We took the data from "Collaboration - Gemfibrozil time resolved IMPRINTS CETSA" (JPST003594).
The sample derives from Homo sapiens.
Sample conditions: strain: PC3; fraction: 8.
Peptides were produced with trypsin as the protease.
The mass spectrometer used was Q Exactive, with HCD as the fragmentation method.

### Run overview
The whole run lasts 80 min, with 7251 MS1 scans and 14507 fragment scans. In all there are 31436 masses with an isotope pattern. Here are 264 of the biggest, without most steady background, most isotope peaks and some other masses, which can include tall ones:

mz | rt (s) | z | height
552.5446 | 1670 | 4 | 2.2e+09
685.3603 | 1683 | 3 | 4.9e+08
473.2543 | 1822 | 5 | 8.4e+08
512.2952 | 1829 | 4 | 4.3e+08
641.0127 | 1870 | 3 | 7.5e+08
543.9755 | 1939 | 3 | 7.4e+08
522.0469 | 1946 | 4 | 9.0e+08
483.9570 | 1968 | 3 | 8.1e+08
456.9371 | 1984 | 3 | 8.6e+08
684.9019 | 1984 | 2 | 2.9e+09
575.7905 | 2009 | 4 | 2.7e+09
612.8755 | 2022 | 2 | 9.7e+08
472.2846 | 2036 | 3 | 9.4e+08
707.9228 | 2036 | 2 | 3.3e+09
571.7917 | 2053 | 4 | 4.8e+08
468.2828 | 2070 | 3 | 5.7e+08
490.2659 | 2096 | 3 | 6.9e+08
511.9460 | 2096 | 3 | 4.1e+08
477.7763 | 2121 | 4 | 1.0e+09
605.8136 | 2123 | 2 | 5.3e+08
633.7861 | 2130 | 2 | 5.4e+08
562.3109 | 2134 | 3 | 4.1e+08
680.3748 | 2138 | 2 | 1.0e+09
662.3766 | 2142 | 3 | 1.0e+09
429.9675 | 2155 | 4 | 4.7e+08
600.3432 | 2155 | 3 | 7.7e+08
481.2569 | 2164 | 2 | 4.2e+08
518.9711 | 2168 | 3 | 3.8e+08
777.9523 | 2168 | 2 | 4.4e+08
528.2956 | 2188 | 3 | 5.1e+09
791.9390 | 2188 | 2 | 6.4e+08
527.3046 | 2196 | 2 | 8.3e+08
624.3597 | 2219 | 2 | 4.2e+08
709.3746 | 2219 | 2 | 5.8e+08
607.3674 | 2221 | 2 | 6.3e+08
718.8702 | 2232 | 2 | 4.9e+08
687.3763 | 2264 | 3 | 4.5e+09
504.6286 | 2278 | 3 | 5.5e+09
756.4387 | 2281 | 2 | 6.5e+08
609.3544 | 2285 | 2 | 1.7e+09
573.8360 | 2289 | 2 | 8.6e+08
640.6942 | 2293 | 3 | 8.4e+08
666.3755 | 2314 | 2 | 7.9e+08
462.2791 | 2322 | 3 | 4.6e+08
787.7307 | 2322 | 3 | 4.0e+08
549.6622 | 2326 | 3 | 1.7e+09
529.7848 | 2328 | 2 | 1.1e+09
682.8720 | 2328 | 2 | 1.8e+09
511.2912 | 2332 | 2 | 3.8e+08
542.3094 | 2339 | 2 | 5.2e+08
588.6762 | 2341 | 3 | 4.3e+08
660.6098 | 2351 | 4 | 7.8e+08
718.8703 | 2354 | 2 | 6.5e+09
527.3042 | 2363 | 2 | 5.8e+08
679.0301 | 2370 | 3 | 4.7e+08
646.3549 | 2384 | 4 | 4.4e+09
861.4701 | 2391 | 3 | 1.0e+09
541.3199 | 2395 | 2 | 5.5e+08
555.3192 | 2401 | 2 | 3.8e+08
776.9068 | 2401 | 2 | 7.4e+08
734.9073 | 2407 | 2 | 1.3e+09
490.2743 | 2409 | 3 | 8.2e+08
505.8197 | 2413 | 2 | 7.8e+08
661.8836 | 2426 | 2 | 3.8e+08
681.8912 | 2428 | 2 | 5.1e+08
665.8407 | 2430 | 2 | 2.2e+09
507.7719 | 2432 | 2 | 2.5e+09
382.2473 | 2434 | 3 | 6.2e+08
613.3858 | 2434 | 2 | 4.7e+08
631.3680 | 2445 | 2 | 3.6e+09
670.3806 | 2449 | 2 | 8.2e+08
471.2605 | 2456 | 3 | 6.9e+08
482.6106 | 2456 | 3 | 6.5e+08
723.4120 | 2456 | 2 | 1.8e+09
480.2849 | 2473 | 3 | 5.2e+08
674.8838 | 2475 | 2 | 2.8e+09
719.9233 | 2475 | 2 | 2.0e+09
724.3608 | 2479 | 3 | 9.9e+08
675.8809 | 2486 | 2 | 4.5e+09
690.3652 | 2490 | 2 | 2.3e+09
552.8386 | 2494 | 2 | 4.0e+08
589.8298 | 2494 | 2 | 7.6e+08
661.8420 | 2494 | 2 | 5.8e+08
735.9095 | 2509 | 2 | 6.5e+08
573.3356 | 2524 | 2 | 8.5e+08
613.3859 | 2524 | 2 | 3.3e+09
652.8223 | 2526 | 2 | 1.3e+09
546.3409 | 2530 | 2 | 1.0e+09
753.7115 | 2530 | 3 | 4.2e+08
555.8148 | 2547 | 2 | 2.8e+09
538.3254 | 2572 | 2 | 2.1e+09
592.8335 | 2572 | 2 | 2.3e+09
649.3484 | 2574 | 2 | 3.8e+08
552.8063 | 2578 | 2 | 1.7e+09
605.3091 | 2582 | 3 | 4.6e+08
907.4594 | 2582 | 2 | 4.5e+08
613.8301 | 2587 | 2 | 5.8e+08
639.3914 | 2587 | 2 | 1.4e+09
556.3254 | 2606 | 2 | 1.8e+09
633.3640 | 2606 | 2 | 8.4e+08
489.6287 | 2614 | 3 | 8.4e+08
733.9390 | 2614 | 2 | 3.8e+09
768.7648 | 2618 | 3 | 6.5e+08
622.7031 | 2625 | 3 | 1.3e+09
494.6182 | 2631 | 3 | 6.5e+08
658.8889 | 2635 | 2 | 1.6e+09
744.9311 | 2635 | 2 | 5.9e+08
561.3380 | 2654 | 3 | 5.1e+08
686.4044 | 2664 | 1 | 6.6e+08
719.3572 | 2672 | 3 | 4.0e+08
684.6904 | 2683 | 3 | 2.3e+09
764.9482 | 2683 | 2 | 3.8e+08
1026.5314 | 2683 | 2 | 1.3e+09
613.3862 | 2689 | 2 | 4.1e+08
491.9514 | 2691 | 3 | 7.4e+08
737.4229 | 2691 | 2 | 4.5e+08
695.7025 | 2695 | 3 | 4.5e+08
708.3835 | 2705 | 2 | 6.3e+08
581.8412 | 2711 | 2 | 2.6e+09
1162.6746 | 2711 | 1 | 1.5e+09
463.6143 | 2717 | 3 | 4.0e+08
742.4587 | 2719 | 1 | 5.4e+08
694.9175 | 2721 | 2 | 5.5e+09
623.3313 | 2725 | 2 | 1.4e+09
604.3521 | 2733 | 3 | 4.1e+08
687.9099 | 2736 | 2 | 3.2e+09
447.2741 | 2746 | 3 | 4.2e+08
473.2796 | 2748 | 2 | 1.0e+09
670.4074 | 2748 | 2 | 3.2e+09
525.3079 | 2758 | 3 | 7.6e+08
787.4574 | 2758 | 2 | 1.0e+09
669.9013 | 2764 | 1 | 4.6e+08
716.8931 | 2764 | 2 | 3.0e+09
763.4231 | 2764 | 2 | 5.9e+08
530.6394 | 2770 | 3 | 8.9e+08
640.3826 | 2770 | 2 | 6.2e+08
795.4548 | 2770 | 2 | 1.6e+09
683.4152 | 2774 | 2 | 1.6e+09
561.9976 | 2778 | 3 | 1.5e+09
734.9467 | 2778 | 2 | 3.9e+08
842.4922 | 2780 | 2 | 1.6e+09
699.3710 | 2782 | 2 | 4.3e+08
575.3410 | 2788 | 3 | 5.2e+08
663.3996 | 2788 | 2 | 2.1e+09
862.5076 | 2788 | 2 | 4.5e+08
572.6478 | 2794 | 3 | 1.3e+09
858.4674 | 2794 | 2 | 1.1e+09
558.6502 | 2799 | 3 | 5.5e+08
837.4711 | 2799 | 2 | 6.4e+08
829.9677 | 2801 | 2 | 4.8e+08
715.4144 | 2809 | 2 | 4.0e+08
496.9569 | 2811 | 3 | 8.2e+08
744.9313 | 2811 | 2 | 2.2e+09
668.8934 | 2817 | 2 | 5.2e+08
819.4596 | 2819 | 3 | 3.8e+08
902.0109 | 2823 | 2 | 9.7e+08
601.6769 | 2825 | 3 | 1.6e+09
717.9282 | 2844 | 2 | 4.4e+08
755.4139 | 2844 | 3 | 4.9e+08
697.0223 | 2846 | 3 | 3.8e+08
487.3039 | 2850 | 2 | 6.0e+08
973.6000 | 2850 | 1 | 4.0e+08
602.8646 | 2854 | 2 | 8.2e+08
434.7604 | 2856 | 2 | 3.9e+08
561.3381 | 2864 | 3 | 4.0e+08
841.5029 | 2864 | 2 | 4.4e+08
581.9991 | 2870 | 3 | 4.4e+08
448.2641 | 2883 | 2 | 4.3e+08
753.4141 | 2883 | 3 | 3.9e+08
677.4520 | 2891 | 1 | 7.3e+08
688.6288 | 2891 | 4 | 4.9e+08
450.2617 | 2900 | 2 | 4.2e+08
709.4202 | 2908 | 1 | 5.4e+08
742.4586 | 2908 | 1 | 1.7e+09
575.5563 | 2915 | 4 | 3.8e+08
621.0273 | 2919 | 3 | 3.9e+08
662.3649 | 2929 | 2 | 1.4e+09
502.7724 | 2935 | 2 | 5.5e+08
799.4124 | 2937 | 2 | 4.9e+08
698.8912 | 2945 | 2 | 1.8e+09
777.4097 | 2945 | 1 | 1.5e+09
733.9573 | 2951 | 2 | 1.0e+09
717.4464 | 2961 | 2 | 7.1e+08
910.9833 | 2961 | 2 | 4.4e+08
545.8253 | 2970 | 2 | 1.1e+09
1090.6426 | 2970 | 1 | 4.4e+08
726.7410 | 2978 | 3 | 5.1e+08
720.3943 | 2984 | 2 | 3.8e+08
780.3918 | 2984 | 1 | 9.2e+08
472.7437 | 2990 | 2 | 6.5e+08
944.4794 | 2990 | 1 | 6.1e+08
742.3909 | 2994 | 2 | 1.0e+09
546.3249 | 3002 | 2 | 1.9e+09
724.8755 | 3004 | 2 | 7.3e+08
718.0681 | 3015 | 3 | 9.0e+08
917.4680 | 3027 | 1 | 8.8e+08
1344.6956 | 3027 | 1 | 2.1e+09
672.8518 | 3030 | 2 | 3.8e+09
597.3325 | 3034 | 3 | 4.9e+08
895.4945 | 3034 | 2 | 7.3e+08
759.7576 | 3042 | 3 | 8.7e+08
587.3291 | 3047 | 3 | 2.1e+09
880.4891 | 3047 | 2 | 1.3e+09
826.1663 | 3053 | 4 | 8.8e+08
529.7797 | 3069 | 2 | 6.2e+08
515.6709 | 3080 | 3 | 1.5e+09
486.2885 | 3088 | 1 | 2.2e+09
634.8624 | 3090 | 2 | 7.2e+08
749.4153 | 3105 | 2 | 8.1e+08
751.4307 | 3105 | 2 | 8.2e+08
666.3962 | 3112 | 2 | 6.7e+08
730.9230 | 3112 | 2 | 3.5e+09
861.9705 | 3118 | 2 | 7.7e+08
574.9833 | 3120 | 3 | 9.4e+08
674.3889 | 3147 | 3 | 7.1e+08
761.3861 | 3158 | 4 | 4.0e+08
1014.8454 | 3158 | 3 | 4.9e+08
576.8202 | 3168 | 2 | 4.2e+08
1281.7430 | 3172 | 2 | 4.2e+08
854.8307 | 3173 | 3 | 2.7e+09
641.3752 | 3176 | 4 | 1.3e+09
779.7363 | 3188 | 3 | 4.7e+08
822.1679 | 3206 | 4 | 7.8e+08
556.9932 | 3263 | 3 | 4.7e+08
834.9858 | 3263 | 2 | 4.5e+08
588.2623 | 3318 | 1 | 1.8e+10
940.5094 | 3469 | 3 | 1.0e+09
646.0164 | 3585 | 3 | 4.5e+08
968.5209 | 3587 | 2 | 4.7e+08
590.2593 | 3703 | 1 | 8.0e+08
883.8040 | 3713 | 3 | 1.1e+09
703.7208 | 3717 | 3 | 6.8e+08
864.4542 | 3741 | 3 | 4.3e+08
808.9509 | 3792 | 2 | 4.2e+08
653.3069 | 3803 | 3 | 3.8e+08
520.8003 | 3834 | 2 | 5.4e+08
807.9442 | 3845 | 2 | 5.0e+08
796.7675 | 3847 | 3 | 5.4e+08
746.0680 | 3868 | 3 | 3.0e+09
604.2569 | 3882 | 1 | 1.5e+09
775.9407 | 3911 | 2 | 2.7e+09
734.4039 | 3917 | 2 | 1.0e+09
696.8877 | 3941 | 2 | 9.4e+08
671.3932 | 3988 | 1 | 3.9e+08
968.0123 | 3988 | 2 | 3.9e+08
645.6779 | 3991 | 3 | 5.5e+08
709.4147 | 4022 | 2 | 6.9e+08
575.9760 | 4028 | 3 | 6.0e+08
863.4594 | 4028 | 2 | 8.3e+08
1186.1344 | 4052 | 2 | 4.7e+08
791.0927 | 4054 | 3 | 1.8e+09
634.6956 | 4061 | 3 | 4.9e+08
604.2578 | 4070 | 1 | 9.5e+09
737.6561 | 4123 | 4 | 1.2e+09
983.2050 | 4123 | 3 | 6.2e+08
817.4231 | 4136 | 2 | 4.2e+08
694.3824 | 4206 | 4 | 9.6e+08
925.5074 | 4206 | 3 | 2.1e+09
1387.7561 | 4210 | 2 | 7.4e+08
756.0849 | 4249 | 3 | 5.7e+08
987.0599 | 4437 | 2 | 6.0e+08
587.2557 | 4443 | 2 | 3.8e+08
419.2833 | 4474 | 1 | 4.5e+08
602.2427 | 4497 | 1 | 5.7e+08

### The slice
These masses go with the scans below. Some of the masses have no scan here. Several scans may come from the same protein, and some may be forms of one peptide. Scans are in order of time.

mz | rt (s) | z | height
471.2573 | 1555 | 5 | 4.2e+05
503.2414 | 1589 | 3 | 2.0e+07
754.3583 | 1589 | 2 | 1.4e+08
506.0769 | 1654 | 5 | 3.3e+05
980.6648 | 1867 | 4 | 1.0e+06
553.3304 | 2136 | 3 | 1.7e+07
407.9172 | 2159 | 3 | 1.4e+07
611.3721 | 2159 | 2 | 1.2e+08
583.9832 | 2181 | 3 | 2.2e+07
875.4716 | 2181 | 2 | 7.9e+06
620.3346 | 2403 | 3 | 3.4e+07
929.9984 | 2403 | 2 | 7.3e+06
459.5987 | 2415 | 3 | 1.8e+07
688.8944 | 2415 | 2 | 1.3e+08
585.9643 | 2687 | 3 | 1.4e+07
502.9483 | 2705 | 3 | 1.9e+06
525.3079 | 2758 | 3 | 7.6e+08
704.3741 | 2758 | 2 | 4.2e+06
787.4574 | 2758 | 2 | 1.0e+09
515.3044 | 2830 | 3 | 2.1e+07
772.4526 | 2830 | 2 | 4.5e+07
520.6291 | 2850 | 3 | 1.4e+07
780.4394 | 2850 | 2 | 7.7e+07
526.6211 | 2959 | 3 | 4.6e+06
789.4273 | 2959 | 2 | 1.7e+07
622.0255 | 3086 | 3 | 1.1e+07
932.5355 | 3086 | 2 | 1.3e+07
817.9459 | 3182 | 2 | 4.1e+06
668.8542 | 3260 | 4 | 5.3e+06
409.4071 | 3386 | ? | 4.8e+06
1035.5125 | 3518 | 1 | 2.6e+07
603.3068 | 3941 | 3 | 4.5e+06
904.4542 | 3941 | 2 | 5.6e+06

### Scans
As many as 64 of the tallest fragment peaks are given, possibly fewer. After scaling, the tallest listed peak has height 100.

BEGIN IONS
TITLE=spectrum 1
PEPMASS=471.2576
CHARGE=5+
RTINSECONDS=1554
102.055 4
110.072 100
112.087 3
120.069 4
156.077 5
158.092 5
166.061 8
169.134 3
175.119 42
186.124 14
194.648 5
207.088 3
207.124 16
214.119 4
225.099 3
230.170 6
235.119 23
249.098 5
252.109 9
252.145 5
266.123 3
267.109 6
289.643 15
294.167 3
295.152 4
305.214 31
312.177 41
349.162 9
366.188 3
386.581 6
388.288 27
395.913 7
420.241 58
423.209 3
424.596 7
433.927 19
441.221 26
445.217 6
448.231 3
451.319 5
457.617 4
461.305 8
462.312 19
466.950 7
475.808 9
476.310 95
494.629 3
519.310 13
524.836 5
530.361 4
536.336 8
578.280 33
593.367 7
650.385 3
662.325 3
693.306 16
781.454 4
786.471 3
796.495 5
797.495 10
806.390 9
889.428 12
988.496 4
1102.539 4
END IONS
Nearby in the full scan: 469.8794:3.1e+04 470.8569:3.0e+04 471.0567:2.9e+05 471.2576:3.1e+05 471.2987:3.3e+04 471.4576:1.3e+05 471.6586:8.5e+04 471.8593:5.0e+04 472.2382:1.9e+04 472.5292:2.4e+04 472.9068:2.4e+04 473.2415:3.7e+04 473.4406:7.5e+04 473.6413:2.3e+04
Explained peaks: H immonium = 110.072; b3²⁺ = 476.310; b1 = 420.241; y1 = 175.119; y2 = 312.177; y4 = 578.280; cleaved tag = 305.214; y3 = 441.221; internal PH = 235.119; b6³⁺ = 433.927; internal PH-CO = 207.124; y5 = 693.306; y4²⁺ = 289.643; internal NV-CO = 186.124; b2 = 519.310; y7-CH4SO = 889.428; internal HN = 252.109; y6 = 806.390; internal PHN = 349.162; b5³⁺ = 395.913; b7³⁺ = 466.950; b5²⁺ = 593.367; internal HE = 267.109; b4²⁺ = 524.836; internal HE-H2O = 249.098; y1-NH3 = 158.092; y2-NH3 = 295.152; y9-CH4SO = 1102.539; E immonium = 102.055; internal NV = 214.119; y8-CH4SO = 988.496; internal K(tmtpro)P = 530.361; internal PHNV = 448.231; y2-H2O = 294.167; y3-H2O = 423.209; b6²⁺ = 650.385; R-NH3 immonium = 112.087
Peptide call: (tmtpro)-DVK(tmtpro)PHNVM(ox)IDHEHR selected as M+1 - almost certain

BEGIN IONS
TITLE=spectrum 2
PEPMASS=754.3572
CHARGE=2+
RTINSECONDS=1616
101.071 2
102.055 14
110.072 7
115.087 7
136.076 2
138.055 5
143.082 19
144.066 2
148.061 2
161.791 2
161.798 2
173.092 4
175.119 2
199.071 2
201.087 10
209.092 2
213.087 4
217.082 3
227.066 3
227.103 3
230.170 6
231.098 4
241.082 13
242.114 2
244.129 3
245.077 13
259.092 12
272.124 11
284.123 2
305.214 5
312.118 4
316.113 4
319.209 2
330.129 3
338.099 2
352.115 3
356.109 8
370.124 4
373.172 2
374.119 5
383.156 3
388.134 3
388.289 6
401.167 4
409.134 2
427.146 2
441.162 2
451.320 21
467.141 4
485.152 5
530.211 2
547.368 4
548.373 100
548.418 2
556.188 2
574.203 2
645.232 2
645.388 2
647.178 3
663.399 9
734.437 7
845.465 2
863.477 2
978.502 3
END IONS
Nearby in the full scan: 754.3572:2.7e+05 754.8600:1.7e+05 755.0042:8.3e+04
Explained peaks: y2 = 548.373; y1 = 451.320; b2 = 143.082; E immonium = 102.055; internal ED = 245.077; internal EE-H2O = 241.082; internal EE = 259.092; b3 = 272.124; internal AE = 201.087; y3 = 663.399; internal EED-H2O = 356.109; a2 = 115.087; y4 = 734.437; cleaved tag = 305.214; internal EED = 374.119; internal EE-CO = 231.098; internal DP = 213.087; b4 = 401.167; internal DEA = 316.113; internal AEE-H2O = 312.118; internal AE-CO = 173.092; internal EEE-H2O = 370.124; internal ED-H2O = 227.066; internal AEE = 330.129; y6 = 978.502; internal ED-CO = 217.082; a3 = 244.129; b4-H2O = 383.156; internal EEE = 388.134; y5 = 863.477; a4 = 373.172; y3-H2O = 645.388; b5 = 530.211; y5-H2O = 845.465; b6 = 645.232; internal ADP = 284.123
Peptide call: AAEEEDEADPK(tmtpro) - almost certain

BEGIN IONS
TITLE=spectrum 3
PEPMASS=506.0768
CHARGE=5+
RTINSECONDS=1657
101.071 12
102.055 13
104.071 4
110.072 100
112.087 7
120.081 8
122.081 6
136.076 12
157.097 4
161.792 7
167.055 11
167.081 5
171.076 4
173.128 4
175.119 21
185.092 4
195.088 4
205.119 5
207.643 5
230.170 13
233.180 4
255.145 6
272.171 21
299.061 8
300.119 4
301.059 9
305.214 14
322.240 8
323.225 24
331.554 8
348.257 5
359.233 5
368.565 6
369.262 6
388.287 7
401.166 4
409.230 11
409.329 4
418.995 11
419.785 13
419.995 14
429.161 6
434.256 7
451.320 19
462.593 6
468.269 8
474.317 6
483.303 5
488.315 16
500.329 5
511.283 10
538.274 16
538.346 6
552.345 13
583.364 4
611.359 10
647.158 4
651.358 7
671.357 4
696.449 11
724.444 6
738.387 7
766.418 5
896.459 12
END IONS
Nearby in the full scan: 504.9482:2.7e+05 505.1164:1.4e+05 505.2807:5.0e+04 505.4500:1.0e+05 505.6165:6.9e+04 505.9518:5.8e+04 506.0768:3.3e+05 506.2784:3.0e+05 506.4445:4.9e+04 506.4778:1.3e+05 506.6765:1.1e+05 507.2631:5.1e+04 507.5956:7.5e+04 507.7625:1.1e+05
Explained peaks: H immonium = 110.072; y2 = 272.171; y1 = 175.119; b3²⁺ = 488.315; y4 = 538.274; cleaved tag = 305.214; b2²⁺ = 419.785; E immonium = 102.055; b4²⁺ = 552.345; Q immonium = 101.071; y8 = 896.459; y3 = 409.230; b8³⁺ = 511.283; b7³⁺ = 468.269; y6 = 738.387; R-NH3 immonium = 112.087; y5 = 651.358; b4³⁺ = 368.565; internal PSDE = 429.161; b1²⁺ = 369.262; y2-NH3 = 255.145; b8²⁺ = 766.418; internal PS-H2O = 167.081; y3²⁺ = 205.119; internal DEVG = 401.166; internal VG = 157.097; internal PS = 185.092; internal PSD = 300.119
Peptide call: (tmtpro)-K(tmtpro)THQPSDEVGTSIEHPR - almost certain

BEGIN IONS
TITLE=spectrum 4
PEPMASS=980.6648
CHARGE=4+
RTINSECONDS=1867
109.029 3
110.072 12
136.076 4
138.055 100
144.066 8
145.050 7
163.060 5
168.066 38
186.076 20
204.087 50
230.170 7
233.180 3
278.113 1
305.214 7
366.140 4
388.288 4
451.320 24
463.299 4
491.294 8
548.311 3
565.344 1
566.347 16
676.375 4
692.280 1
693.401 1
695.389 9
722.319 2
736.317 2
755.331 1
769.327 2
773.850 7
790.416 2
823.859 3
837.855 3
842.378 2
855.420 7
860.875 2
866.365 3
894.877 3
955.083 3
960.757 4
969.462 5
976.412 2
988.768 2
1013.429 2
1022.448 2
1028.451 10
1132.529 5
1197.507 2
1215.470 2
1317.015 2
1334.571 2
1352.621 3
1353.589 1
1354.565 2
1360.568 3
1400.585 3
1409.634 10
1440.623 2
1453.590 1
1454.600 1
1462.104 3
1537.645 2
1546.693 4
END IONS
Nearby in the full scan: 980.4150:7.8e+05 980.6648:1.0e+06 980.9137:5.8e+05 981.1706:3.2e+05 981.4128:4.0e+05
Explained peaks: oxonium HexNAc fragment = 138.055; oxonium HexNAc = 204.087; oxonium HexNAc-2H2O = 168.066; y1 = 451.320; oxonium HexNAc-H2O = 186.076; y2 = 566.347; H immonium = 110.072; Y1³⁺ = 1028.451; y9 = 1409.634; y3 = 695.389; oxonium HexNAc fragment = 144.066; b1 = 491.294; y4 = 855.420; y10²⁺ = 773.850; cleaved tag = 305.214; y6 = 1132.529; y5 = 969.462; b3 = 676.375; a1 = 463.299; Y0³⁺ = 960.757; oxonium HexHexNAc = 366.140; Y immonium = 136.076; y10 = 1546.693; b12-NH3²⁺ = 866.365; b2 = 548.311; y8 = 1352.621; Y0²⁺ = 1440.623; b4 = 790.416; b7 = 1197.507; y11²⁺ = 842.378; b9²⁺ = 736.317; b17²⁺ = 1215.470; b8 = 1334.571; b14²⁺ = 1013.429; b9-NH3 = 1454.600; internal YN = 278.113
Peptide call: (tmtpro)-WGQNC(cam)SC(cam)HHGGYYNC(cam)EDK(tmtpro) carrying about 1038 Da of N-glycan of unsettled composition, taking the precursor as the M+1 isotope peak - highly likely

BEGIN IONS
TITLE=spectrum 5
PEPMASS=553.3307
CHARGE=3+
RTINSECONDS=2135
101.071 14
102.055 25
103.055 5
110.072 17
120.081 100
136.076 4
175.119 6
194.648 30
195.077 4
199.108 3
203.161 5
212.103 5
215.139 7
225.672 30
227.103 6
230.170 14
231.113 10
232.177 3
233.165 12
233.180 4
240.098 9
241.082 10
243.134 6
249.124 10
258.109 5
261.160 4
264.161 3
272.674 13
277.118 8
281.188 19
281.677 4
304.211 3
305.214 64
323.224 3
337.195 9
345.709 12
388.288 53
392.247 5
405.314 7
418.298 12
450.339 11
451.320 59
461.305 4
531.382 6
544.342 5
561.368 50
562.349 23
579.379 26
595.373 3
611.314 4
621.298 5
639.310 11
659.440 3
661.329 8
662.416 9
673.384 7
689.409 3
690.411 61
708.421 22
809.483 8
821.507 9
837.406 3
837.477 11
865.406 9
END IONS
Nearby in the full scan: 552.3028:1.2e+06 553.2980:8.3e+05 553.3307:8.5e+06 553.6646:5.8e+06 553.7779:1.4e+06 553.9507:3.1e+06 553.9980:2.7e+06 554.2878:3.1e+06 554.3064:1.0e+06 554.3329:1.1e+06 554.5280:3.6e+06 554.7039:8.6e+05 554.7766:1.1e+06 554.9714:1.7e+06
Explained peaks: F immonium = 120.081; cleaved tag = 305.214; b3 = 690.411; y1 = 451.320; b2 = 561.368; y2 = 579.379; E immonium = 102.055; y2-NH3 = 562.349; y3 = 708.421; b2²⁺ = 281.188; Q immonium = 101.071; b2-NH3²⁺ = 272.674; b3²⁺ = 345.709; internal FL-CO = 233.165; b4 = 837.477; internal EF-CO = 249.124; internal QE-H2O = 240.098; b3-NH3²⁺ = 337.195; y4 = 821.507; a3 = 662.416; a4 = 809.483; internal EF = 277.118; internal LE-CO = 215.139; a1 = 405.314; b3-NH3 = 673.384; internal LE = 243.134; internal QE = 258.109; b2-NH3 = 544.342; internal FL = 261.160; y2-NH3²⁺ = 281.677
Peptide call: K(tmtpro)QEFLEQK(tmtpro) - more likely than not; alternatively (tmtpro)-KQEFLEQK(tmtpro) - less likely

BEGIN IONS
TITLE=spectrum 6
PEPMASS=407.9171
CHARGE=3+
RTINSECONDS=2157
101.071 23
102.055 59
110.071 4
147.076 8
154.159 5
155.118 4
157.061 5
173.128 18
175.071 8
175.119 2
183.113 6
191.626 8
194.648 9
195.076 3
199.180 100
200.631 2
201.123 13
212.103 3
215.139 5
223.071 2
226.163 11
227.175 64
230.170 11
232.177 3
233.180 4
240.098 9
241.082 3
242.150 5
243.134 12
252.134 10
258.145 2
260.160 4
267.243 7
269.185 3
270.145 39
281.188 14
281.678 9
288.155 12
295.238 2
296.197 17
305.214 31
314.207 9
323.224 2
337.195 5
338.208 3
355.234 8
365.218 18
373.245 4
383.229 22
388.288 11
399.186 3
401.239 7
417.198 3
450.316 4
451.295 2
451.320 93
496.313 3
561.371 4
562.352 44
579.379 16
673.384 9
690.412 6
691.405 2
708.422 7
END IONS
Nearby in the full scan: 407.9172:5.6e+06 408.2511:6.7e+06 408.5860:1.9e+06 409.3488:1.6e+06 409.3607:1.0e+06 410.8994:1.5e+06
Explained peaks: a2 = 199.180; y1 = 451.320; b2 = 227.175; E immonium = 102.055; y2-NH3 = 562.352; internal ISS-H2O = 270.145; cleaved tag = 305.214; Q immonium = 101.071; b4-H2O = 383.229; internal IS-CO = 173.128; b3-H2O = 296.197; y2 = 579.379; internal IS = 201.123; internal ISS = 288.155; internal IE = 243.134; y1²⁺ = 226.163; b3 = 314.207; y2-NH3²⁺ = 281.678; internal SS = 175.071; internal SS-CO = 147.076; b4 = 401.239; y3 = 708.422; y3-H2O = 690.412; internal IS-H2O = 183.113; internal IE-CO = 215.139; internal SS-H2O = 157.061; y2-H2O = 561.371; a4 = 373.245; internal SSIE = 417.198; b5-H2O = 496.313
Peptide call: IISSIEQK(tmtpro) - almost certain

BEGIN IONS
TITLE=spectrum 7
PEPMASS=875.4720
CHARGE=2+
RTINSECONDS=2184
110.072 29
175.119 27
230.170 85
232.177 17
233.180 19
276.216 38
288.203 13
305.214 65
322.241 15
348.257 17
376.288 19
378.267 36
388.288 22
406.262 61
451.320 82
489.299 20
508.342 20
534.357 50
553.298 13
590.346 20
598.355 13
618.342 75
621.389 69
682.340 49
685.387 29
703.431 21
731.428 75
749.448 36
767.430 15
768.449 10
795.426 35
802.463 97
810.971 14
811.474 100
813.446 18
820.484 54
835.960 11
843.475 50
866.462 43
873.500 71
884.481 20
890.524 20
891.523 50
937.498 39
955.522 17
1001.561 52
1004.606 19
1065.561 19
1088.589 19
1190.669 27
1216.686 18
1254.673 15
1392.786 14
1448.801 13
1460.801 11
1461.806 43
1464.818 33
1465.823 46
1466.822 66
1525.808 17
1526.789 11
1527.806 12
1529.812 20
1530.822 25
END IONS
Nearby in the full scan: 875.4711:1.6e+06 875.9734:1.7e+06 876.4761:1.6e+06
Explained peaks: b5-CH4SO = 802.463; y1 = 451.320; b4-CH4SO = 731.428; b3-CH4SO = 618.342; b6-CH4SO = 873.500; y3-CH4SO = 621.389; cleaved tag = 305.214; b1 = 406.262; y5-CH4SO = 820.484; b7-CH4SO = 1001.561; y6-CH4SO = 891.523; y2-CH4SO = 534.357; precursor-CH4SO²⁺ = 843.475; b3 = 682.340; b5 = 866.462; b6 = 937.498; a1 = 378.267; y4-CH4SO = 749.448; b4 = 795.426; y3 = 685.387; y5 = 884.481; b2-CH4SO = 489.299; b7 = 1065.561; b8-CH4SO = 1088.589; y7-CH4SO = 1004.606; y4 = 813.446; y6 = 955.522; a4 = 767.430; y2 = 598.355; b2 = 553.298
Peptide call: (tmtpro)-TM(ox)ELAAQSM(ox)K(tmtpro) - almost certain

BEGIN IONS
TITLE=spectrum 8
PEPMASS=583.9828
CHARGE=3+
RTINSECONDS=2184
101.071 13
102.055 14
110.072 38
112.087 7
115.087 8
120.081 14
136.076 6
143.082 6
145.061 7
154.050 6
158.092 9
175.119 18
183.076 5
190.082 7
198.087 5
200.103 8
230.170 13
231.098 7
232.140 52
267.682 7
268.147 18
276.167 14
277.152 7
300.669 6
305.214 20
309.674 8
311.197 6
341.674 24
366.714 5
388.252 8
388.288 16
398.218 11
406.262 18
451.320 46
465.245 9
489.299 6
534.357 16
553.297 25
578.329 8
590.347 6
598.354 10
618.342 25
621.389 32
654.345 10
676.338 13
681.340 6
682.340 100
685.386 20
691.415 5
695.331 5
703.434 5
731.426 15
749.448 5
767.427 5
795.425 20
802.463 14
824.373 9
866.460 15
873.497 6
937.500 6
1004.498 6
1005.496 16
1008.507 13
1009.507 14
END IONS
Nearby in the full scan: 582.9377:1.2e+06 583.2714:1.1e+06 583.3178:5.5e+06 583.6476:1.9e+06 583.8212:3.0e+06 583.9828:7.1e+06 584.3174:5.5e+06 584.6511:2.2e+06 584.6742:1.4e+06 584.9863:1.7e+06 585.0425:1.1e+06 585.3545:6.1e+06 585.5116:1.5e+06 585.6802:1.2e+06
The same neutral mass as scan 7, at another charge and at about the same time. The peaks in common include that scan's b2, b3, b4, b5, b6, y1, y2 and y3.
Explained peaks: b3 = 682.340; y1 = 451.320; y3-CH4SO = 621.389; b3-CH4SO = 618.342; b2 = 553.297; cleaved tag = 305.214; y3 = 685.386; b4 = 795.425; b1 = 406.262; y2-CH4SO = 534.357; b4-CH4SO = 731.426; b5 = 866.460; b5-CH4SO = 802.463; E immonium = 102.055; Q immonium = 101.071; y4-H2O²⁺ = 398.218; y2 = 598.354; a3 = 654.345; b6-CH4SO = 873.497; b6 = 937.500; b2-CH4SO = 489.299; a4 = 767.427; y4-CH4SO = 749.448
Peptide call: (tmtpro)-TM(ox)ELAAQSM(ox)K(tmtpro) - almost certain

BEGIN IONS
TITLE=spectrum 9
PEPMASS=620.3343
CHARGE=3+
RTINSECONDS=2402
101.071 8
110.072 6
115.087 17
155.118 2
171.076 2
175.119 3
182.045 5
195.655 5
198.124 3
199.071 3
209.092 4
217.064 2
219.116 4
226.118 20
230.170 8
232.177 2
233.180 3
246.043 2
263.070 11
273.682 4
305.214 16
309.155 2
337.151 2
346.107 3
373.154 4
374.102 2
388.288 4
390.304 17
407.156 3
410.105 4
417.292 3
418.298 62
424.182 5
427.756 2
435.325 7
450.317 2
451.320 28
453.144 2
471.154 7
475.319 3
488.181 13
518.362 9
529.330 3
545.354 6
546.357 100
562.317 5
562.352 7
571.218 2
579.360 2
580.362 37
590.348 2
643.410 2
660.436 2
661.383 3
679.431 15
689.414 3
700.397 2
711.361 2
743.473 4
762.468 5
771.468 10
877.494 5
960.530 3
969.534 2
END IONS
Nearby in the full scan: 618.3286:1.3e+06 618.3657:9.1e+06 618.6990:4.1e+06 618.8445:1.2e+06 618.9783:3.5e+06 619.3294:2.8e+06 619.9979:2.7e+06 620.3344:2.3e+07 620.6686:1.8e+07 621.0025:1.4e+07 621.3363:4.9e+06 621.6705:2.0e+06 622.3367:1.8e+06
Explained peaks: b2 = 546.357; b1 = 418.298; y2 = 580.362; y1 = 451.320; internal QP = 226.118; a1 = 390.304; cleaved tag = 305.214; y3 = 679.431; internal PQM(ox)D = 488.181; internal M(ox)D = 263.070; b4 = 771.468; a2 = 518.362; Q immonium = 101.071; y2-H2O = 562.352; y5-CH4SO = 877.494; y4-CH4SO = 762.468; internal PQM(ox) = 373.154; internal M(ox)DM(ox) = 410.105; a4 = 743.473; internal QP-CO = 198.124; b2-NH3 = 529.330; b3 = 643.410; b6-CH4SO = 969.534
Peptide call: (tmtpro)-IQPQM(ox)DM(ox)VEK(tmtpro) - almost certain

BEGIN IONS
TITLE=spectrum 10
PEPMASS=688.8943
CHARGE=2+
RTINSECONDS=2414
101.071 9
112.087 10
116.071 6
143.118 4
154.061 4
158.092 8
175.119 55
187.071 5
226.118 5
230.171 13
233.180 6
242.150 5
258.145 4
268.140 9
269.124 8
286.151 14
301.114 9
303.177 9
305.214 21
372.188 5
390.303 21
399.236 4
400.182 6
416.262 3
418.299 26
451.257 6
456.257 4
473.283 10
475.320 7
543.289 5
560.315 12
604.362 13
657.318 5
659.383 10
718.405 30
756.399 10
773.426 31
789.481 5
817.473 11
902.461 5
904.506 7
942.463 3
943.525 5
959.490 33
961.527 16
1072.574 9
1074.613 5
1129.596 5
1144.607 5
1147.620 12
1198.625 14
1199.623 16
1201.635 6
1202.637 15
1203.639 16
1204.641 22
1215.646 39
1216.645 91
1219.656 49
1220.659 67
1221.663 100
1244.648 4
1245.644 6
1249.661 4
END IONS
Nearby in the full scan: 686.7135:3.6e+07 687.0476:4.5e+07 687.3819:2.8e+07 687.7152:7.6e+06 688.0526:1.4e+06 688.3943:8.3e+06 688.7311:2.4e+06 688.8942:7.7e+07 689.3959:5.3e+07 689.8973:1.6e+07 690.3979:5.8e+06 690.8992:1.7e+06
Explained peaks: y1 = 175.119; y9 = 959.490; y7 = 773.426; b4 = 718.405; b1 = 418.299; cleaved tag = 305.214; a1 = 390.303; b7 = 961.527; y2-NH3 = 286.151; b3 = 604.362; y5 = 560.315; b5 = 817.473; y4 = 473.283; y6 = 659.383; R-NH3 immonium = 112.087; y7-NH3 = 756.399; Q immonium = 101.071; internal GEN = 301.114; y2 = 303.177; y1-NH3 = 158.092; b6 = 904.506; b2 = 475.320; internal GENV = 400.182; b8 = 1074.613; y5-NH3 = 543.289; y8 = 902.461; a5 = 789.481; internal SGL = 258.145; y4-NH3 = 456.257; y3-NH3 = 399.236; y9-NH3 = 942.463; y3 = 416.262
Peptide call: (tmtpro)-IGENVSGLQR - almost certain

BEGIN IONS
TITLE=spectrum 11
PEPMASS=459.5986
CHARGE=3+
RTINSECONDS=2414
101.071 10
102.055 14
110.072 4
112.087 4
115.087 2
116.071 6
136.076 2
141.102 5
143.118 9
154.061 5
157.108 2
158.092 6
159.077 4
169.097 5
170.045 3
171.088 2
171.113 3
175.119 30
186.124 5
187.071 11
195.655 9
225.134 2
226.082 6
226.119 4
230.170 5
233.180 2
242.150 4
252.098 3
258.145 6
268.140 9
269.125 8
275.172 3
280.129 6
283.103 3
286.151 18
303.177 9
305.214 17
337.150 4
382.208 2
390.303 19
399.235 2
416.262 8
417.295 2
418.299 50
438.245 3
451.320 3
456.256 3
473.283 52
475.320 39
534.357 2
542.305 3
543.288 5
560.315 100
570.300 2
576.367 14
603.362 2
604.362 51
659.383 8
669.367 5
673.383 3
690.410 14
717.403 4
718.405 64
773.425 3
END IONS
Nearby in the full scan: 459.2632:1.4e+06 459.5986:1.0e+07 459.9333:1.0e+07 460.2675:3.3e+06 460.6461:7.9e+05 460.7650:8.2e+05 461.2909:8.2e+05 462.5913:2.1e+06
Same neutral mass as scan 10, in a different charge state and at about the same time. Recurring here: scan 10's b4, y1, y2, y3, y4, y5, y6 and y7.
Explained peaks: y5 = 560.315; b4 = 718.405; y4 = 473.283; b3 = 604.362; b1 = 418.299; b2 = 475.320; y1 = 175.119; a1 = 390.303; y2-NH3 = 286.151; cleaved tag = 305.214; a3 = 576.367; E immonium = 102.055; a4 = 690.410; internal GE = 187.071; Q immonium = 101.071; internal GL-CO = 143.118; y2 = 303.177; y3 = 416.262; y6 = 659.383; y1-NH3 = 158.092; internal SGL = 258.145; y5-NH3 = 543.288; internal GE-CO = 159.077; R-NH3 immonium = 112.087; internal LQ = 242.150; internal GL = 171.113; y4-NH3 = 456.256; y5-H2O = 542.305; y7 = 773.425; y3-NH3 = 399.235; y1-H2O = 157.108
Peptide call: (tmtpro)-IGENVSGLQR - almost certain

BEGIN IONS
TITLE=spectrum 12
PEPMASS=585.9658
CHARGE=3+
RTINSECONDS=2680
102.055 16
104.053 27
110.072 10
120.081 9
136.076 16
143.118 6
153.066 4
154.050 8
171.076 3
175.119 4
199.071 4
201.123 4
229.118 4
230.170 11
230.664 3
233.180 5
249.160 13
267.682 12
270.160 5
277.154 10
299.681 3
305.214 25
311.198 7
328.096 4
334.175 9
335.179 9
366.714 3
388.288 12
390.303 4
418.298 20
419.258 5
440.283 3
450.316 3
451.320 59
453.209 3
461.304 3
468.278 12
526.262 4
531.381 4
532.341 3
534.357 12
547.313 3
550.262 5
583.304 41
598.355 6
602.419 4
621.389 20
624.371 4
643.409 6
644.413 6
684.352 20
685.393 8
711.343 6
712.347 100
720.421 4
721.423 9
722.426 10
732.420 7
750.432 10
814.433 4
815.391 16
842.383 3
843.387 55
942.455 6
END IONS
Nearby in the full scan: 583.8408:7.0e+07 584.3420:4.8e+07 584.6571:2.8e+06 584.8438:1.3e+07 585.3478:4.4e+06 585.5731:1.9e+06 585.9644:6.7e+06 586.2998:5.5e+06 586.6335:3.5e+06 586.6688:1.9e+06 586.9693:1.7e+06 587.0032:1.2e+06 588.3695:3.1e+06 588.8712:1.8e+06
Explained peaks: b3 = 712.347; y1 = 451.320; b4 = 843.387; b2 = 583.304; M immonium = 104.053; cleaved tag = 305.214; y3-CH4SO = 621.389; a3 = 684.352; Y immonium = 136.076; a4 = 815.391; E immonium = 102.055; y2-CH4SO²⁺ = 267.682; y2-CH4SO = 534.357; b1 = 468.278; y4-CH4SO = 750.432; y3 = 685.393; b5 = 942.455; y2 = 598.355; internal VE-CO = 201.123; internal VE = 229.118; y4 = 814.433; a1 = 440.283; y2²⁺ = 299.681
Peptide call: (tmtpro)-YDEMVESM(ox)K(tmtpro) - almost certain

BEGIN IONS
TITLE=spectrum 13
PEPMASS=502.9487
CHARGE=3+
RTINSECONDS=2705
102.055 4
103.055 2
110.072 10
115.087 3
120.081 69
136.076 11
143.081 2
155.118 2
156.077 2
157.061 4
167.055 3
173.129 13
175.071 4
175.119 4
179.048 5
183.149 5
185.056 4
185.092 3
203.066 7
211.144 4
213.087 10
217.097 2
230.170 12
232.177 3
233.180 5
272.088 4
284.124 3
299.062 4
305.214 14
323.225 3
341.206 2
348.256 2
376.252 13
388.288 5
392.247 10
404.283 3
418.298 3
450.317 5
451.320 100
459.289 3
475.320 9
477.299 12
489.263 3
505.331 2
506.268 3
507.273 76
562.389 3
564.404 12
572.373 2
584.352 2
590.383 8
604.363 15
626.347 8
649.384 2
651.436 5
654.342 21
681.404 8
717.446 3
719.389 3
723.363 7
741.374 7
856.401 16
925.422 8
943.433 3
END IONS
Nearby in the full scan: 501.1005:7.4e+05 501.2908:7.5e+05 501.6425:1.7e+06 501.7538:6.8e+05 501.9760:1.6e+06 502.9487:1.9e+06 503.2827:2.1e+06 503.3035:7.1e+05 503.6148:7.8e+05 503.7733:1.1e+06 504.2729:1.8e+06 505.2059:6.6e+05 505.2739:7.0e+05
Explained peaks: y1 = 451.320; b2 = 507.273; F immonium = 120.081; b3 = 654.342; b5 = 856.401; cleaved tag = 305.214; y2 = 564.404; b1 = 392.247; a3 = 626.347; b6-H2O = 925.422; b4-H2O = 723.363; internal SD = 203.066; b4 = 741.374; y3 = 651.436; internal SD-CO = 175.071; internal SD-H2O = 185.056; b6 = 943.433; b2-H2O = 489.263
Peptide call: (tmtpro)-SDFSDSIK(tmtpro) - almost certain

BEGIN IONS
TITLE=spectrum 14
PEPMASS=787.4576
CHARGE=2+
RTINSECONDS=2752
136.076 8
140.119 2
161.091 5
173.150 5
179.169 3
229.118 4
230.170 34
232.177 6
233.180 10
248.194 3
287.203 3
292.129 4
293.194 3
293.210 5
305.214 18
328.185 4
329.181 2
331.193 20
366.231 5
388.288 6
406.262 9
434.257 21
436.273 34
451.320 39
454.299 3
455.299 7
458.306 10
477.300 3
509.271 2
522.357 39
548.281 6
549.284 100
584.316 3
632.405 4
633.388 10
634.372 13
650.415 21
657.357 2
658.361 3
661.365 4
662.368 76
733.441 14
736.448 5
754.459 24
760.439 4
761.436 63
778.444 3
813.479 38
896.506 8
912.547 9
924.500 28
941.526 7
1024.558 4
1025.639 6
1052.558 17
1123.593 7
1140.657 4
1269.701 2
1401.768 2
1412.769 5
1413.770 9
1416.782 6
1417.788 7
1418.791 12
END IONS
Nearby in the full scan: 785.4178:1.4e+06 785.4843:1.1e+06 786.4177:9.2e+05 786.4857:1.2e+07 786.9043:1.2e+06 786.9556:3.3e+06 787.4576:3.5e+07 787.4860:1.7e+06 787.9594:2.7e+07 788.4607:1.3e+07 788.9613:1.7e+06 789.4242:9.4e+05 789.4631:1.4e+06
Explained peaks: b2 = 549.284; b3 = 662.368; b4 = 761.436; y1 = 451.320; y2 = 522.357; y4 = 813.479; b5 = 924.500; y3 = 650.415; b1 = 434.257; cleaved tag = 305.214; b6 = 1052.558; a4 = 733.441; a3 = 634.372; y3-NH3 = 633.388; a1 = 406.262; y5 = 912.547; a5 = 896.506; Y immonium = 136.076; b7 = 1123.593; y6 = 1025.639; internal DL = 229.118; y7 = 1140.657; internal DLV = 328.185; a6 = 1024.558; y3-H2O = 632.405; internal YQ = 292.129; precursor-H2O²⁺ = 778.444
Peptide call: (tmtpro)-EDLVYQAK(tmtpro) - almost certain

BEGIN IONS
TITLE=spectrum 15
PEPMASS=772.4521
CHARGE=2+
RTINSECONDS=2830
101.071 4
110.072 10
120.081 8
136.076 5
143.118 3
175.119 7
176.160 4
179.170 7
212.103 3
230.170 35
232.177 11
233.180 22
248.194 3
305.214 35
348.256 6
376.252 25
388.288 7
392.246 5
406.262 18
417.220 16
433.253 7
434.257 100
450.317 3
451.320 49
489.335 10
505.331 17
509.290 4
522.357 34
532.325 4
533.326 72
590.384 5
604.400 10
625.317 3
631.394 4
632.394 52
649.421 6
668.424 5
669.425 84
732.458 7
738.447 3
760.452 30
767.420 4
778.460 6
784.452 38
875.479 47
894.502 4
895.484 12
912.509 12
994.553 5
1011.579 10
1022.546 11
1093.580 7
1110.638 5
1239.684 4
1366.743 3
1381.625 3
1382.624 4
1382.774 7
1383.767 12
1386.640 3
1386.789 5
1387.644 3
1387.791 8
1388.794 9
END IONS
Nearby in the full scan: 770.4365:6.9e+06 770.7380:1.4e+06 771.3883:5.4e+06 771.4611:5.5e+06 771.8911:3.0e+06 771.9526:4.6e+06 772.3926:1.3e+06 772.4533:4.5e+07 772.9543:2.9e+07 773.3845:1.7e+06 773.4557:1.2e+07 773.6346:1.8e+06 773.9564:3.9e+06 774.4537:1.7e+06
Explained peaks: b1 = 434.257; y3 = 669.425; b2 = 533.326; b3 = 632.394; y1 = 451.320; b5 = 875.479; y4 = 784.452; cleaved tag = 305.214; y2 = 522.357; b4 = 760.452; a1 = 406.262; a2 = 505.331; y5 = 912.509; y5-NH3 = 895.484; b6 = 1022.546; a3 = 604.400; y6 = 1011.579; F immonium = 120.081; a4 = 732.458; b7 = 1093.580; y6-NH3 = 994.553; y7 = 1110.638; y4-NH3 = 767.420; Q immonium = 101.071
Peptide call: (tmtpro)-EVVQN(deam)FAK(tmtpro) - almost certain

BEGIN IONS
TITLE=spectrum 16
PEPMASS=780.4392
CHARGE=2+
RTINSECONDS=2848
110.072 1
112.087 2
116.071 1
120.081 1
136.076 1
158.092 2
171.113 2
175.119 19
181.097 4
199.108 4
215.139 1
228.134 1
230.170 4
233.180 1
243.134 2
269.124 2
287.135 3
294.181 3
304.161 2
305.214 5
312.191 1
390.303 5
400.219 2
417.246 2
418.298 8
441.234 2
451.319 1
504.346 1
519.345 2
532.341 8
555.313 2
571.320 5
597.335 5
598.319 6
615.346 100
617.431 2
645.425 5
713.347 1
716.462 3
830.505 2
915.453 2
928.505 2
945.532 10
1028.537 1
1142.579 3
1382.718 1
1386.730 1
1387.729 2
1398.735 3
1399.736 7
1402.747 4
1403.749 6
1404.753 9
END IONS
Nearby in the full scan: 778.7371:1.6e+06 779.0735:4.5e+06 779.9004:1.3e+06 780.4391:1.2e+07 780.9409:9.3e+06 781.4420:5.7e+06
Explained peaks: y5 = 615.346; y1 = 175.119; b6 = 945.532; b2 = 532.341; b1 = 418.298; y5-NH3 = 598.319; cleaved tag = 305.214; y5-H2O = 597.335; b3 = 645.425; a1 = 390.303; internal PT = 199.108; internal PT-H2O = 181.097; b4 = 716.462; y2-NH3 = 287.135; y10 = 1142.579; internal PTI-H2O = 294.181; internal PTIE = 441.234; y3-NH3 = 400.219; a3 = 617.431; y2 = 304.161; y1-NH3 = 158.092; internal PT-CO = 171.113; b5 = 830.505; R-NH3 immonium = 112.087; y8 = 915.453; internal IE = 243.134; y3 = 417.246; b6-NH3 = 928.505; y9 = 1028.537; internal PTI = 312.191; internal NL = 228.134; y6-NH3 = 713.347; internal TI = 215.139; a2 = 504.346
Peptide call: (tmtpro)-LNLANDPTIER - almost certain

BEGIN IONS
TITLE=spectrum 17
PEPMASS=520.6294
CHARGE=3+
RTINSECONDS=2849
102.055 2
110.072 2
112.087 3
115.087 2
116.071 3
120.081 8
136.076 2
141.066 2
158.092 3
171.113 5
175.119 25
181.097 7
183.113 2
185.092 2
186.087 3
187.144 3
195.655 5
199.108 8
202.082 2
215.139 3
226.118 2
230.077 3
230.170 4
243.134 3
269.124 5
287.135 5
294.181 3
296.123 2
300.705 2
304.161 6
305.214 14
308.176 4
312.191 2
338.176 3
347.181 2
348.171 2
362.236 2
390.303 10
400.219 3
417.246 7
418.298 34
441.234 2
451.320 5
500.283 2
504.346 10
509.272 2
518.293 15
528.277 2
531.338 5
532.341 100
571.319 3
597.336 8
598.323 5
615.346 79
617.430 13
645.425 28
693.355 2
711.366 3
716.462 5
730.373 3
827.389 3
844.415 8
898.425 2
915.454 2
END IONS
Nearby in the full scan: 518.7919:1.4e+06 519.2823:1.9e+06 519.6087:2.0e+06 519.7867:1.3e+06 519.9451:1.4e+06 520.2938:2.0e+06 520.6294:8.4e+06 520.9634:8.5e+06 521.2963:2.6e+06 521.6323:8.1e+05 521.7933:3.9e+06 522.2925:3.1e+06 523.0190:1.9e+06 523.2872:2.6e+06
Same neutral mass as scan 16, at another charge and at about the same time. Recurring here: scan 16's b2, b3, b4, y1, y2, y3, y5 and y8.
Explained peaks: b2 = 532.341; y5 = 615.346; b1 = 418.298; b3 = 645.425; y1 = 175.119; y4 = 518.293; cleaved tag = 305.214; a3 = 617.430; a2 = 504.346; a1 = 390.303; y5-H2O = 597.336; internal PT = 199.108; y7 = 844.415; y3 = 417.246; internal PT-H2O = 181.097; y2 = 304.161; y2-NH3 = 287.135; y5-NH3 = 598.323; b4 = 716.462; internal PT-CO = 171.113; y5²⁺ = 308.176; internal PTI-H2O = 294.181; internal ND = 230.077; y1-NH3 = 158.092; internal TI-CO = 187.144; y3-NH3 = 400.219; y6 = 730.373; y7-NH3 = 827.389; internal TI = 215.139; R-NH3 immonium = 112.087; internal IE = 243.134; internal AN = 186.087; internal ND-CO = 202.082; internal PTIE = 441.234; E immonium = 102.055; internal PTI = 312.191; y8 = 915.454; y4-H2O = 500.283; y8-NH3 = 898.425
Peptide call: (tmtpro)-LNLANDPTIER - almost certain

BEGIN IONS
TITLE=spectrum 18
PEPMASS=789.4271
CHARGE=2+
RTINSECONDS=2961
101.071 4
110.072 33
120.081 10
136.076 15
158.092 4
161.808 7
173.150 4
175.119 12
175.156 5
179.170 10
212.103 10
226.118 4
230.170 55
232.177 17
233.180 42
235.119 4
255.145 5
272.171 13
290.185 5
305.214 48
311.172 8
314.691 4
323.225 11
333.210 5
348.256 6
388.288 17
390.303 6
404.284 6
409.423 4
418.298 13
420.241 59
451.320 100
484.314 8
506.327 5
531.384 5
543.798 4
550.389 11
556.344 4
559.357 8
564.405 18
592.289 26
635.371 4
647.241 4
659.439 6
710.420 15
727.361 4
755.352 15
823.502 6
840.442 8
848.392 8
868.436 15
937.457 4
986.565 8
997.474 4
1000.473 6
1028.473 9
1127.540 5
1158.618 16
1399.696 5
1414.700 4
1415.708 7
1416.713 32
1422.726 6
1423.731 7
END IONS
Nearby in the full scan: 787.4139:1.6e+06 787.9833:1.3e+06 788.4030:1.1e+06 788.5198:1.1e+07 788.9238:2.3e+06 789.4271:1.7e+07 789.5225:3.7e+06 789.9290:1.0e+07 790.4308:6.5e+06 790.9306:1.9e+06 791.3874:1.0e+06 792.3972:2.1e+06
Explained peaks: y1 = 451.320; b1 = 420.241; cleaved tag = 305.214; b3 = 592.289; y7 = 1158.618; Y immonium = 136.076; b5 = 868.436; y3 = 710.420; b4 = 755.352; y2 = 550.389; b6 = 1028.473; a5 = 840.442; y5 = 986.565; y4 = 823.502; a6 = 1000.473; b7 = 1127.540; a4 = 727.361
Peptide call: (tmtpro)-N(deam)GDYLC(cam)VK(tmtpro) - almost certain

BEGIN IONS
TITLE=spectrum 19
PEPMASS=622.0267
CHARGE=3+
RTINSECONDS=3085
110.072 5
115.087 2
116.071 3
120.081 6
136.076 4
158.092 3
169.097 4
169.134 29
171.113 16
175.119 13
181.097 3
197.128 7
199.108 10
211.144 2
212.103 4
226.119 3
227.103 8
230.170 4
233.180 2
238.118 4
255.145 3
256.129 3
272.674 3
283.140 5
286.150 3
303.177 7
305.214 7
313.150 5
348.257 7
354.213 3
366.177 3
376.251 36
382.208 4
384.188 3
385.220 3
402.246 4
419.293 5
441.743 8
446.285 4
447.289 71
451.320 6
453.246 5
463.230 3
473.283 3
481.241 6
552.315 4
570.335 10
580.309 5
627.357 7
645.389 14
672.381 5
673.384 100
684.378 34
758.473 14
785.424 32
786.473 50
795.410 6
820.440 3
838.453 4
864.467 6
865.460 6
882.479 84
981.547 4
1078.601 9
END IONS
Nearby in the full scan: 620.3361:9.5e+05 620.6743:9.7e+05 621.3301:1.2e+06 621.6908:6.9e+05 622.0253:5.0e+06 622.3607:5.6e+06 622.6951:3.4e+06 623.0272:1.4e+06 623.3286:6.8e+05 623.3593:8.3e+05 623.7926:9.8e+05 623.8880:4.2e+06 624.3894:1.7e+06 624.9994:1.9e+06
Explained peaks: b4 = 673.384; y10 = 882.479; b2 = 447.289; b5 = 786.473; b1 = 376.251; y8 = 684.378; y9 = 785.424; internal PV-CO = 169.134; internal AV = 171.113; a4 = 645.389; a5 = 758.473; y1 = 175.119; y6 = 570.335; internal PT = 199.108; y12 = 1078.601; y10²⁺ = 441.743; internal PE = 227.103; y3 = 303.177; y7 = 627.357; cleaved tag = 305.214; a1 = 348.257; internal PV = 197.128; internal PTGGPA = 481.241; y10-H2O = 864.467; y10-NH3 = 865.460; internal GGPA = 283.140; a2 = 419.293; internal PTGG = 313.150; internal AP = 169.097; y11 = 981.547; internal PTG-H2O = 238.118; y4 = 402.246; internal GGP = 212.103; y1-NH3 = 158.092; y5 = 473.283; internal PT-H2O = 181.097; internal GPA = 226.119; y3-NH3 = 286.150; y4-NH3 = 385.220; internal PTG = 256.129; internal LP = 211.144
Peptide call: (tmtpro)-AAPELPVPTGGPAVGAR - almost certain

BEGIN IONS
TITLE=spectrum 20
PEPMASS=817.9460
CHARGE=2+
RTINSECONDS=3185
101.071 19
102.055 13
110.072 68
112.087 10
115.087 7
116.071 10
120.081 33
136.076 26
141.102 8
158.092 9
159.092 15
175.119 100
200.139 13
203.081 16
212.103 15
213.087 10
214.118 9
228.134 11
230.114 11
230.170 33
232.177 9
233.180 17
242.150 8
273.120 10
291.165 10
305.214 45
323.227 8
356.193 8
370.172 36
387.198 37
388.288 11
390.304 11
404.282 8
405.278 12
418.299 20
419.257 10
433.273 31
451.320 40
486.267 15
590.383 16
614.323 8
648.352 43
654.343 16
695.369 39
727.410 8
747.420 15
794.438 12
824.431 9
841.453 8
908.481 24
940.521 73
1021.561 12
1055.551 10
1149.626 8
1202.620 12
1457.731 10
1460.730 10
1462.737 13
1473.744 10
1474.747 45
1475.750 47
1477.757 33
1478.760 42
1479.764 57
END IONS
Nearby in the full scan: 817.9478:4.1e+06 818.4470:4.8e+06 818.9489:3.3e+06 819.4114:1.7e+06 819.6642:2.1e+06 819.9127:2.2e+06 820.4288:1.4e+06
Explained peaks: y1 = 175.119; y8 = 940.521; cleaved tag = 305.214; b3 = 695.369; y3 = 387.198; y3-NH3 = 370.172; F immonium = 120.081; b1 = 433.273; b5 = 908.481; Q immonium = 101.071; y4 = 486.267; b6 = 1021.561; a1 = 405.278; b4 = 794.438; y10 = 1202.620; R-NH3 immonium = 112.087; y2-NH3 = 273.120; y9 = 1055.551; y1-NH3 = 158.092; y7-NH3 = 824.431; y7 = 841.453; y6 = 727.410; b7 = 1149.626; internal NLQ = 356.193; y5 = 614.323
Peptide call: (tmtpro)-QFDVNLQVPDR - almost certain

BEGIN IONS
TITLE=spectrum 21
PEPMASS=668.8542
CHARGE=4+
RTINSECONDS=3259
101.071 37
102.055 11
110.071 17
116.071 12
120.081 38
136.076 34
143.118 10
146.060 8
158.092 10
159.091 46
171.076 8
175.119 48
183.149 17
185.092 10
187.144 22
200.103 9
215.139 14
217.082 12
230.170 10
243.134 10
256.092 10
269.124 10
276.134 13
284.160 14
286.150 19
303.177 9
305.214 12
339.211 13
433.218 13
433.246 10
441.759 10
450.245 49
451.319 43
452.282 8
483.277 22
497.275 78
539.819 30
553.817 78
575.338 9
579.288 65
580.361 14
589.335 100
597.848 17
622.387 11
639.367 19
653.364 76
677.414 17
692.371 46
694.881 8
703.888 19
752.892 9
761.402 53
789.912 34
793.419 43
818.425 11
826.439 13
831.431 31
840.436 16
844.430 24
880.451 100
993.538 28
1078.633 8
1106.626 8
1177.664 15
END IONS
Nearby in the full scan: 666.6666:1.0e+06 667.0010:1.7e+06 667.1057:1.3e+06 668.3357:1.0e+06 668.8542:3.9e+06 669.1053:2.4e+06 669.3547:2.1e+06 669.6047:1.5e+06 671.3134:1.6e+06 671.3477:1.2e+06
Explained peaks: y7 = 880.451; b7²⁺ = 589.335; b5²⁺ = 497.275; b6²⁺ = 553.817; b8²⁺ = 653.364; y4 = 579.288; b10²⁺ = 761.402; y3 = 450.245; y1 = 175.119; y5 = 692.371; y6 = 793.419; F immonium = 120.081; Q immonium = 101.071; b11²⁺ = 789.912; b12-H2O²⁺ = 831.431; b5 = 993.538; internal TL-CO = 187.144; y2-NH3 = 286.150; b9²⁺ = 703.888; b12²⁺ = 840.436; b7 = 1177.664; internal TL = 215.139; internal FQ = 276.134; y3-NH3 = 433.218; internal TD = 217.082; cleaved tag = 305.214; E immonium = 102.055; y1-NH3 = 158.092; internal LE = 243.134; b4²⁺ = 433.246; y2 = 303.177; b10-NH3²⁺ = 752.892; internal AQ = 200.103; a6 = 1078.633; b6 = 1106.626; b9-H2O²⁺ = 694.881
Peptide call: (tmtpro)-RFEQQLAQTDGTLSTLEFQR - almost certain

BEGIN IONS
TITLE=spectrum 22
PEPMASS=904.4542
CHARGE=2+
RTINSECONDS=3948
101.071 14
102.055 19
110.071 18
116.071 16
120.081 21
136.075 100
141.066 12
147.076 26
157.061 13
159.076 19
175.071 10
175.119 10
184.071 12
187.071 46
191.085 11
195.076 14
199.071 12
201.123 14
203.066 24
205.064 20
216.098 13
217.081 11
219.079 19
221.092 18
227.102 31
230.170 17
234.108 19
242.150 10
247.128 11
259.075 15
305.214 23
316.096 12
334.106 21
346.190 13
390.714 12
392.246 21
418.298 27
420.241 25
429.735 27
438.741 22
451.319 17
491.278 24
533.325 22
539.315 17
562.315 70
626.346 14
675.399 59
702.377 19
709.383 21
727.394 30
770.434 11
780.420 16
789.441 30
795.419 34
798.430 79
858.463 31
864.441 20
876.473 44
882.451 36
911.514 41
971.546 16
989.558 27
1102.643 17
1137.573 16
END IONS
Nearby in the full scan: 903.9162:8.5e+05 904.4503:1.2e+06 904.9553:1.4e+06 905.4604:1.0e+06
Explained peaks: b3 = 562.315; b4 = 675.399; b6 = 876.473; y2-H2O = 227.102; b6-H2O = 858.463; b5 = 789.441; b7 = 989.558; b1 = 420.241; b2 = 491.278; cleaved tag = 305.214; internal M(ox)GE = 334.106; a1 = 392.246; E immonium = 102.055; b8 = 1102.643; y1 = 116.071; b7-H2O = 971.546; Q immonium = 101.071; internal M(ox)GE-H2O = 316.096
Peptide call: (tmtpro)-DAAINSLLQM(ox)GEEP - almost certain

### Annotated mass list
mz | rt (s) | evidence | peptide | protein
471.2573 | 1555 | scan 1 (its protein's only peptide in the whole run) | (tmtpro)-DVK(tmtpro)PHNVM(ox)IDHEHR selected as M+1 | CSNK2A1 (or a close relative) (rests on one peptide)
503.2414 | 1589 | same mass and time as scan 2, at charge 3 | AAEEEDEADPK(tmtpro) | PTMS
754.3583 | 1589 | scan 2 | AAEEEDEADPK(tmtpro) | PTMS
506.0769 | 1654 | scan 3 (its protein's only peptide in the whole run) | (tmtpro)-K(tmtpro)THQPSDEVGTSIEHPR | POP1 (rests on one peptide)
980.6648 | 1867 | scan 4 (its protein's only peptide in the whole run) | (tmtpro)-WGQNC(cam)SC(cam)HHGGYYNC(cam)EDK(tmtpro), glycosylated (about 1038 Da of glycan, composition uncertain), taking the precursor as the M+1 isotope peak | FUCA1 (rests on one peptide)
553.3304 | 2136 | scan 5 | K(tmtpro)QEFLEQK(tmtpro) (site uncertain) | CHMP4A
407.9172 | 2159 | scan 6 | IISSIEQK(tmtpro) | YWHAE
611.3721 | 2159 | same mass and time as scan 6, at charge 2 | IISSIEQK(tmtpro) | YWHAE
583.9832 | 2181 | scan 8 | (tmtpro)-TM(ox)ELAAQSM(ox)K(tmtpro) | CHMP4A
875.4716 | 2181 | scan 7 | (tmtpro)-TM(ox)ELAAQSM(ox)K(tmtpro) | CHMP4A
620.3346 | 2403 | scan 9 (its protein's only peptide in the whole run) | (tmtpro)-IQPQM(ox)DM(ox)VEK(tmtpro) | FN3KRP (rests on one peptide)
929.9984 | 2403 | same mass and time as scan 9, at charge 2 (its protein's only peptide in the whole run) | (tmtpro)-IQPQM(ox)DM(ox)VEK(tmtpro) | FN3KRP (rests on one peptide)
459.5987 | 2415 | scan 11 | (tmtpro)-IGENVSGLQR | COTL1
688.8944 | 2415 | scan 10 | (tmtpro)-IGENVSGLQR | COTL1
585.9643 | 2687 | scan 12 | (tmtpro)-YDEMVESM(ox)K(tmtpro) | YWHAE
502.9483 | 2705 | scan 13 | (tmtpro)-SDFSDSIK(tmtpro) | MIA3
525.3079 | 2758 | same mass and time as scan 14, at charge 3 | (tmtpro)-EDLVYQAK(tmtpro) | YWHAE
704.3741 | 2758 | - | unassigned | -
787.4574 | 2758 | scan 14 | (tmtpro)-EDLVYQAK(tmtpro) | YWHAE
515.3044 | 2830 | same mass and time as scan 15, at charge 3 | (tmtpro)-EVVQN(deam)FAK(tmtpro) | COTL1
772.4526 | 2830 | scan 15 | (tmtpro)-EVVQN(deam)FAK(tmtpro) | COTL1
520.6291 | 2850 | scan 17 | (tmtpro)-LNLANDPTIER | ATP6V1B2 (or a close relative)
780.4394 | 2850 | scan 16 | (tmtpro)-LNLANDPTIER | ATP6V1B2 (or a close relative)
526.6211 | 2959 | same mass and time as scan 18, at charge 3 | (tmtpro)-N(deam)GDYLC(cam)VK(tmtpro) | EIF3B
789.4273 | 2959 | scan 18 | (tmtpro)-N(deam)GDYLC(cam)VK(tmtpro) | EIF3B
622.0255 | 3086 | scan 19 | (tmtpro)-AAPELPVPTGGPAVGAR | ATP6V1B2
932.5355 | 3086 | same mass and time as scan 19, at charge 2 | (tmtpro)-AAPELPVPTGGPAVGAR | ATP6V1B2
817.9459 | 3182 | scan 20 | (tmtpro)-QFDVNLQVPDR | MIA3
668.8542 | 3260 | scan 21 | (tmtpro)-RFEQQLAQTDGTLSTLEFQR | CHMP4A
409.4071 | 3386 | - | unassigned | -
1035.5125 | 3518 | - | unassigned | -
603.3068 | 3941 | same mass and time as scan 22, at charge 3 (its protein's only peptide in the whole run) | (tmtpro)-DAAINSLLQM(ox)GEEP | TOLLIP (rests on one peptide)
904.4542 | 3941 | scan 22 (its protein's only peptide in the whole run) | (tmtpro)-DAAINSLLQM(ox)GEEP | TOLLIP (rests on one peptide)

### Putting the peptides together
- Scans 5, 7, 8 and 21: 3 peptides of Charged multivesicular body protein 4a (CHMP4A, Q9BY43). These scans cover residues 36-43, 71-90 and 105-114 of its 222 residues.
- Scans 6, 12 and 14: 3 peptides of 14-3-3 protein epsilon (YWHAE, P62258). These scans cover residues 5-12, 20-28 and 62-69 of its 255 residues.
- Scans 10, 11 and 15: 2 peptides of Coactosin-like protein (COTL1, Q14019). These scans cover residues 82-91 and 103-110 of its 142 residues.
- Scans 13 and 20: 2 peptides of Transport and Golgi organization protein 1 homolog (MIA3, Q5JRA6). These scans cover residues 753-763 and 828-835 of its 1907 residues.
- Scans 16, 17 and 19: 2 peptides of V-type proton ATPase subunit B, brain isoform (ATP6V1B2, P21281). These scans cover residues 13-29 and 261-271 of its 511 residues. 1 of the peptides could also come from a close relative.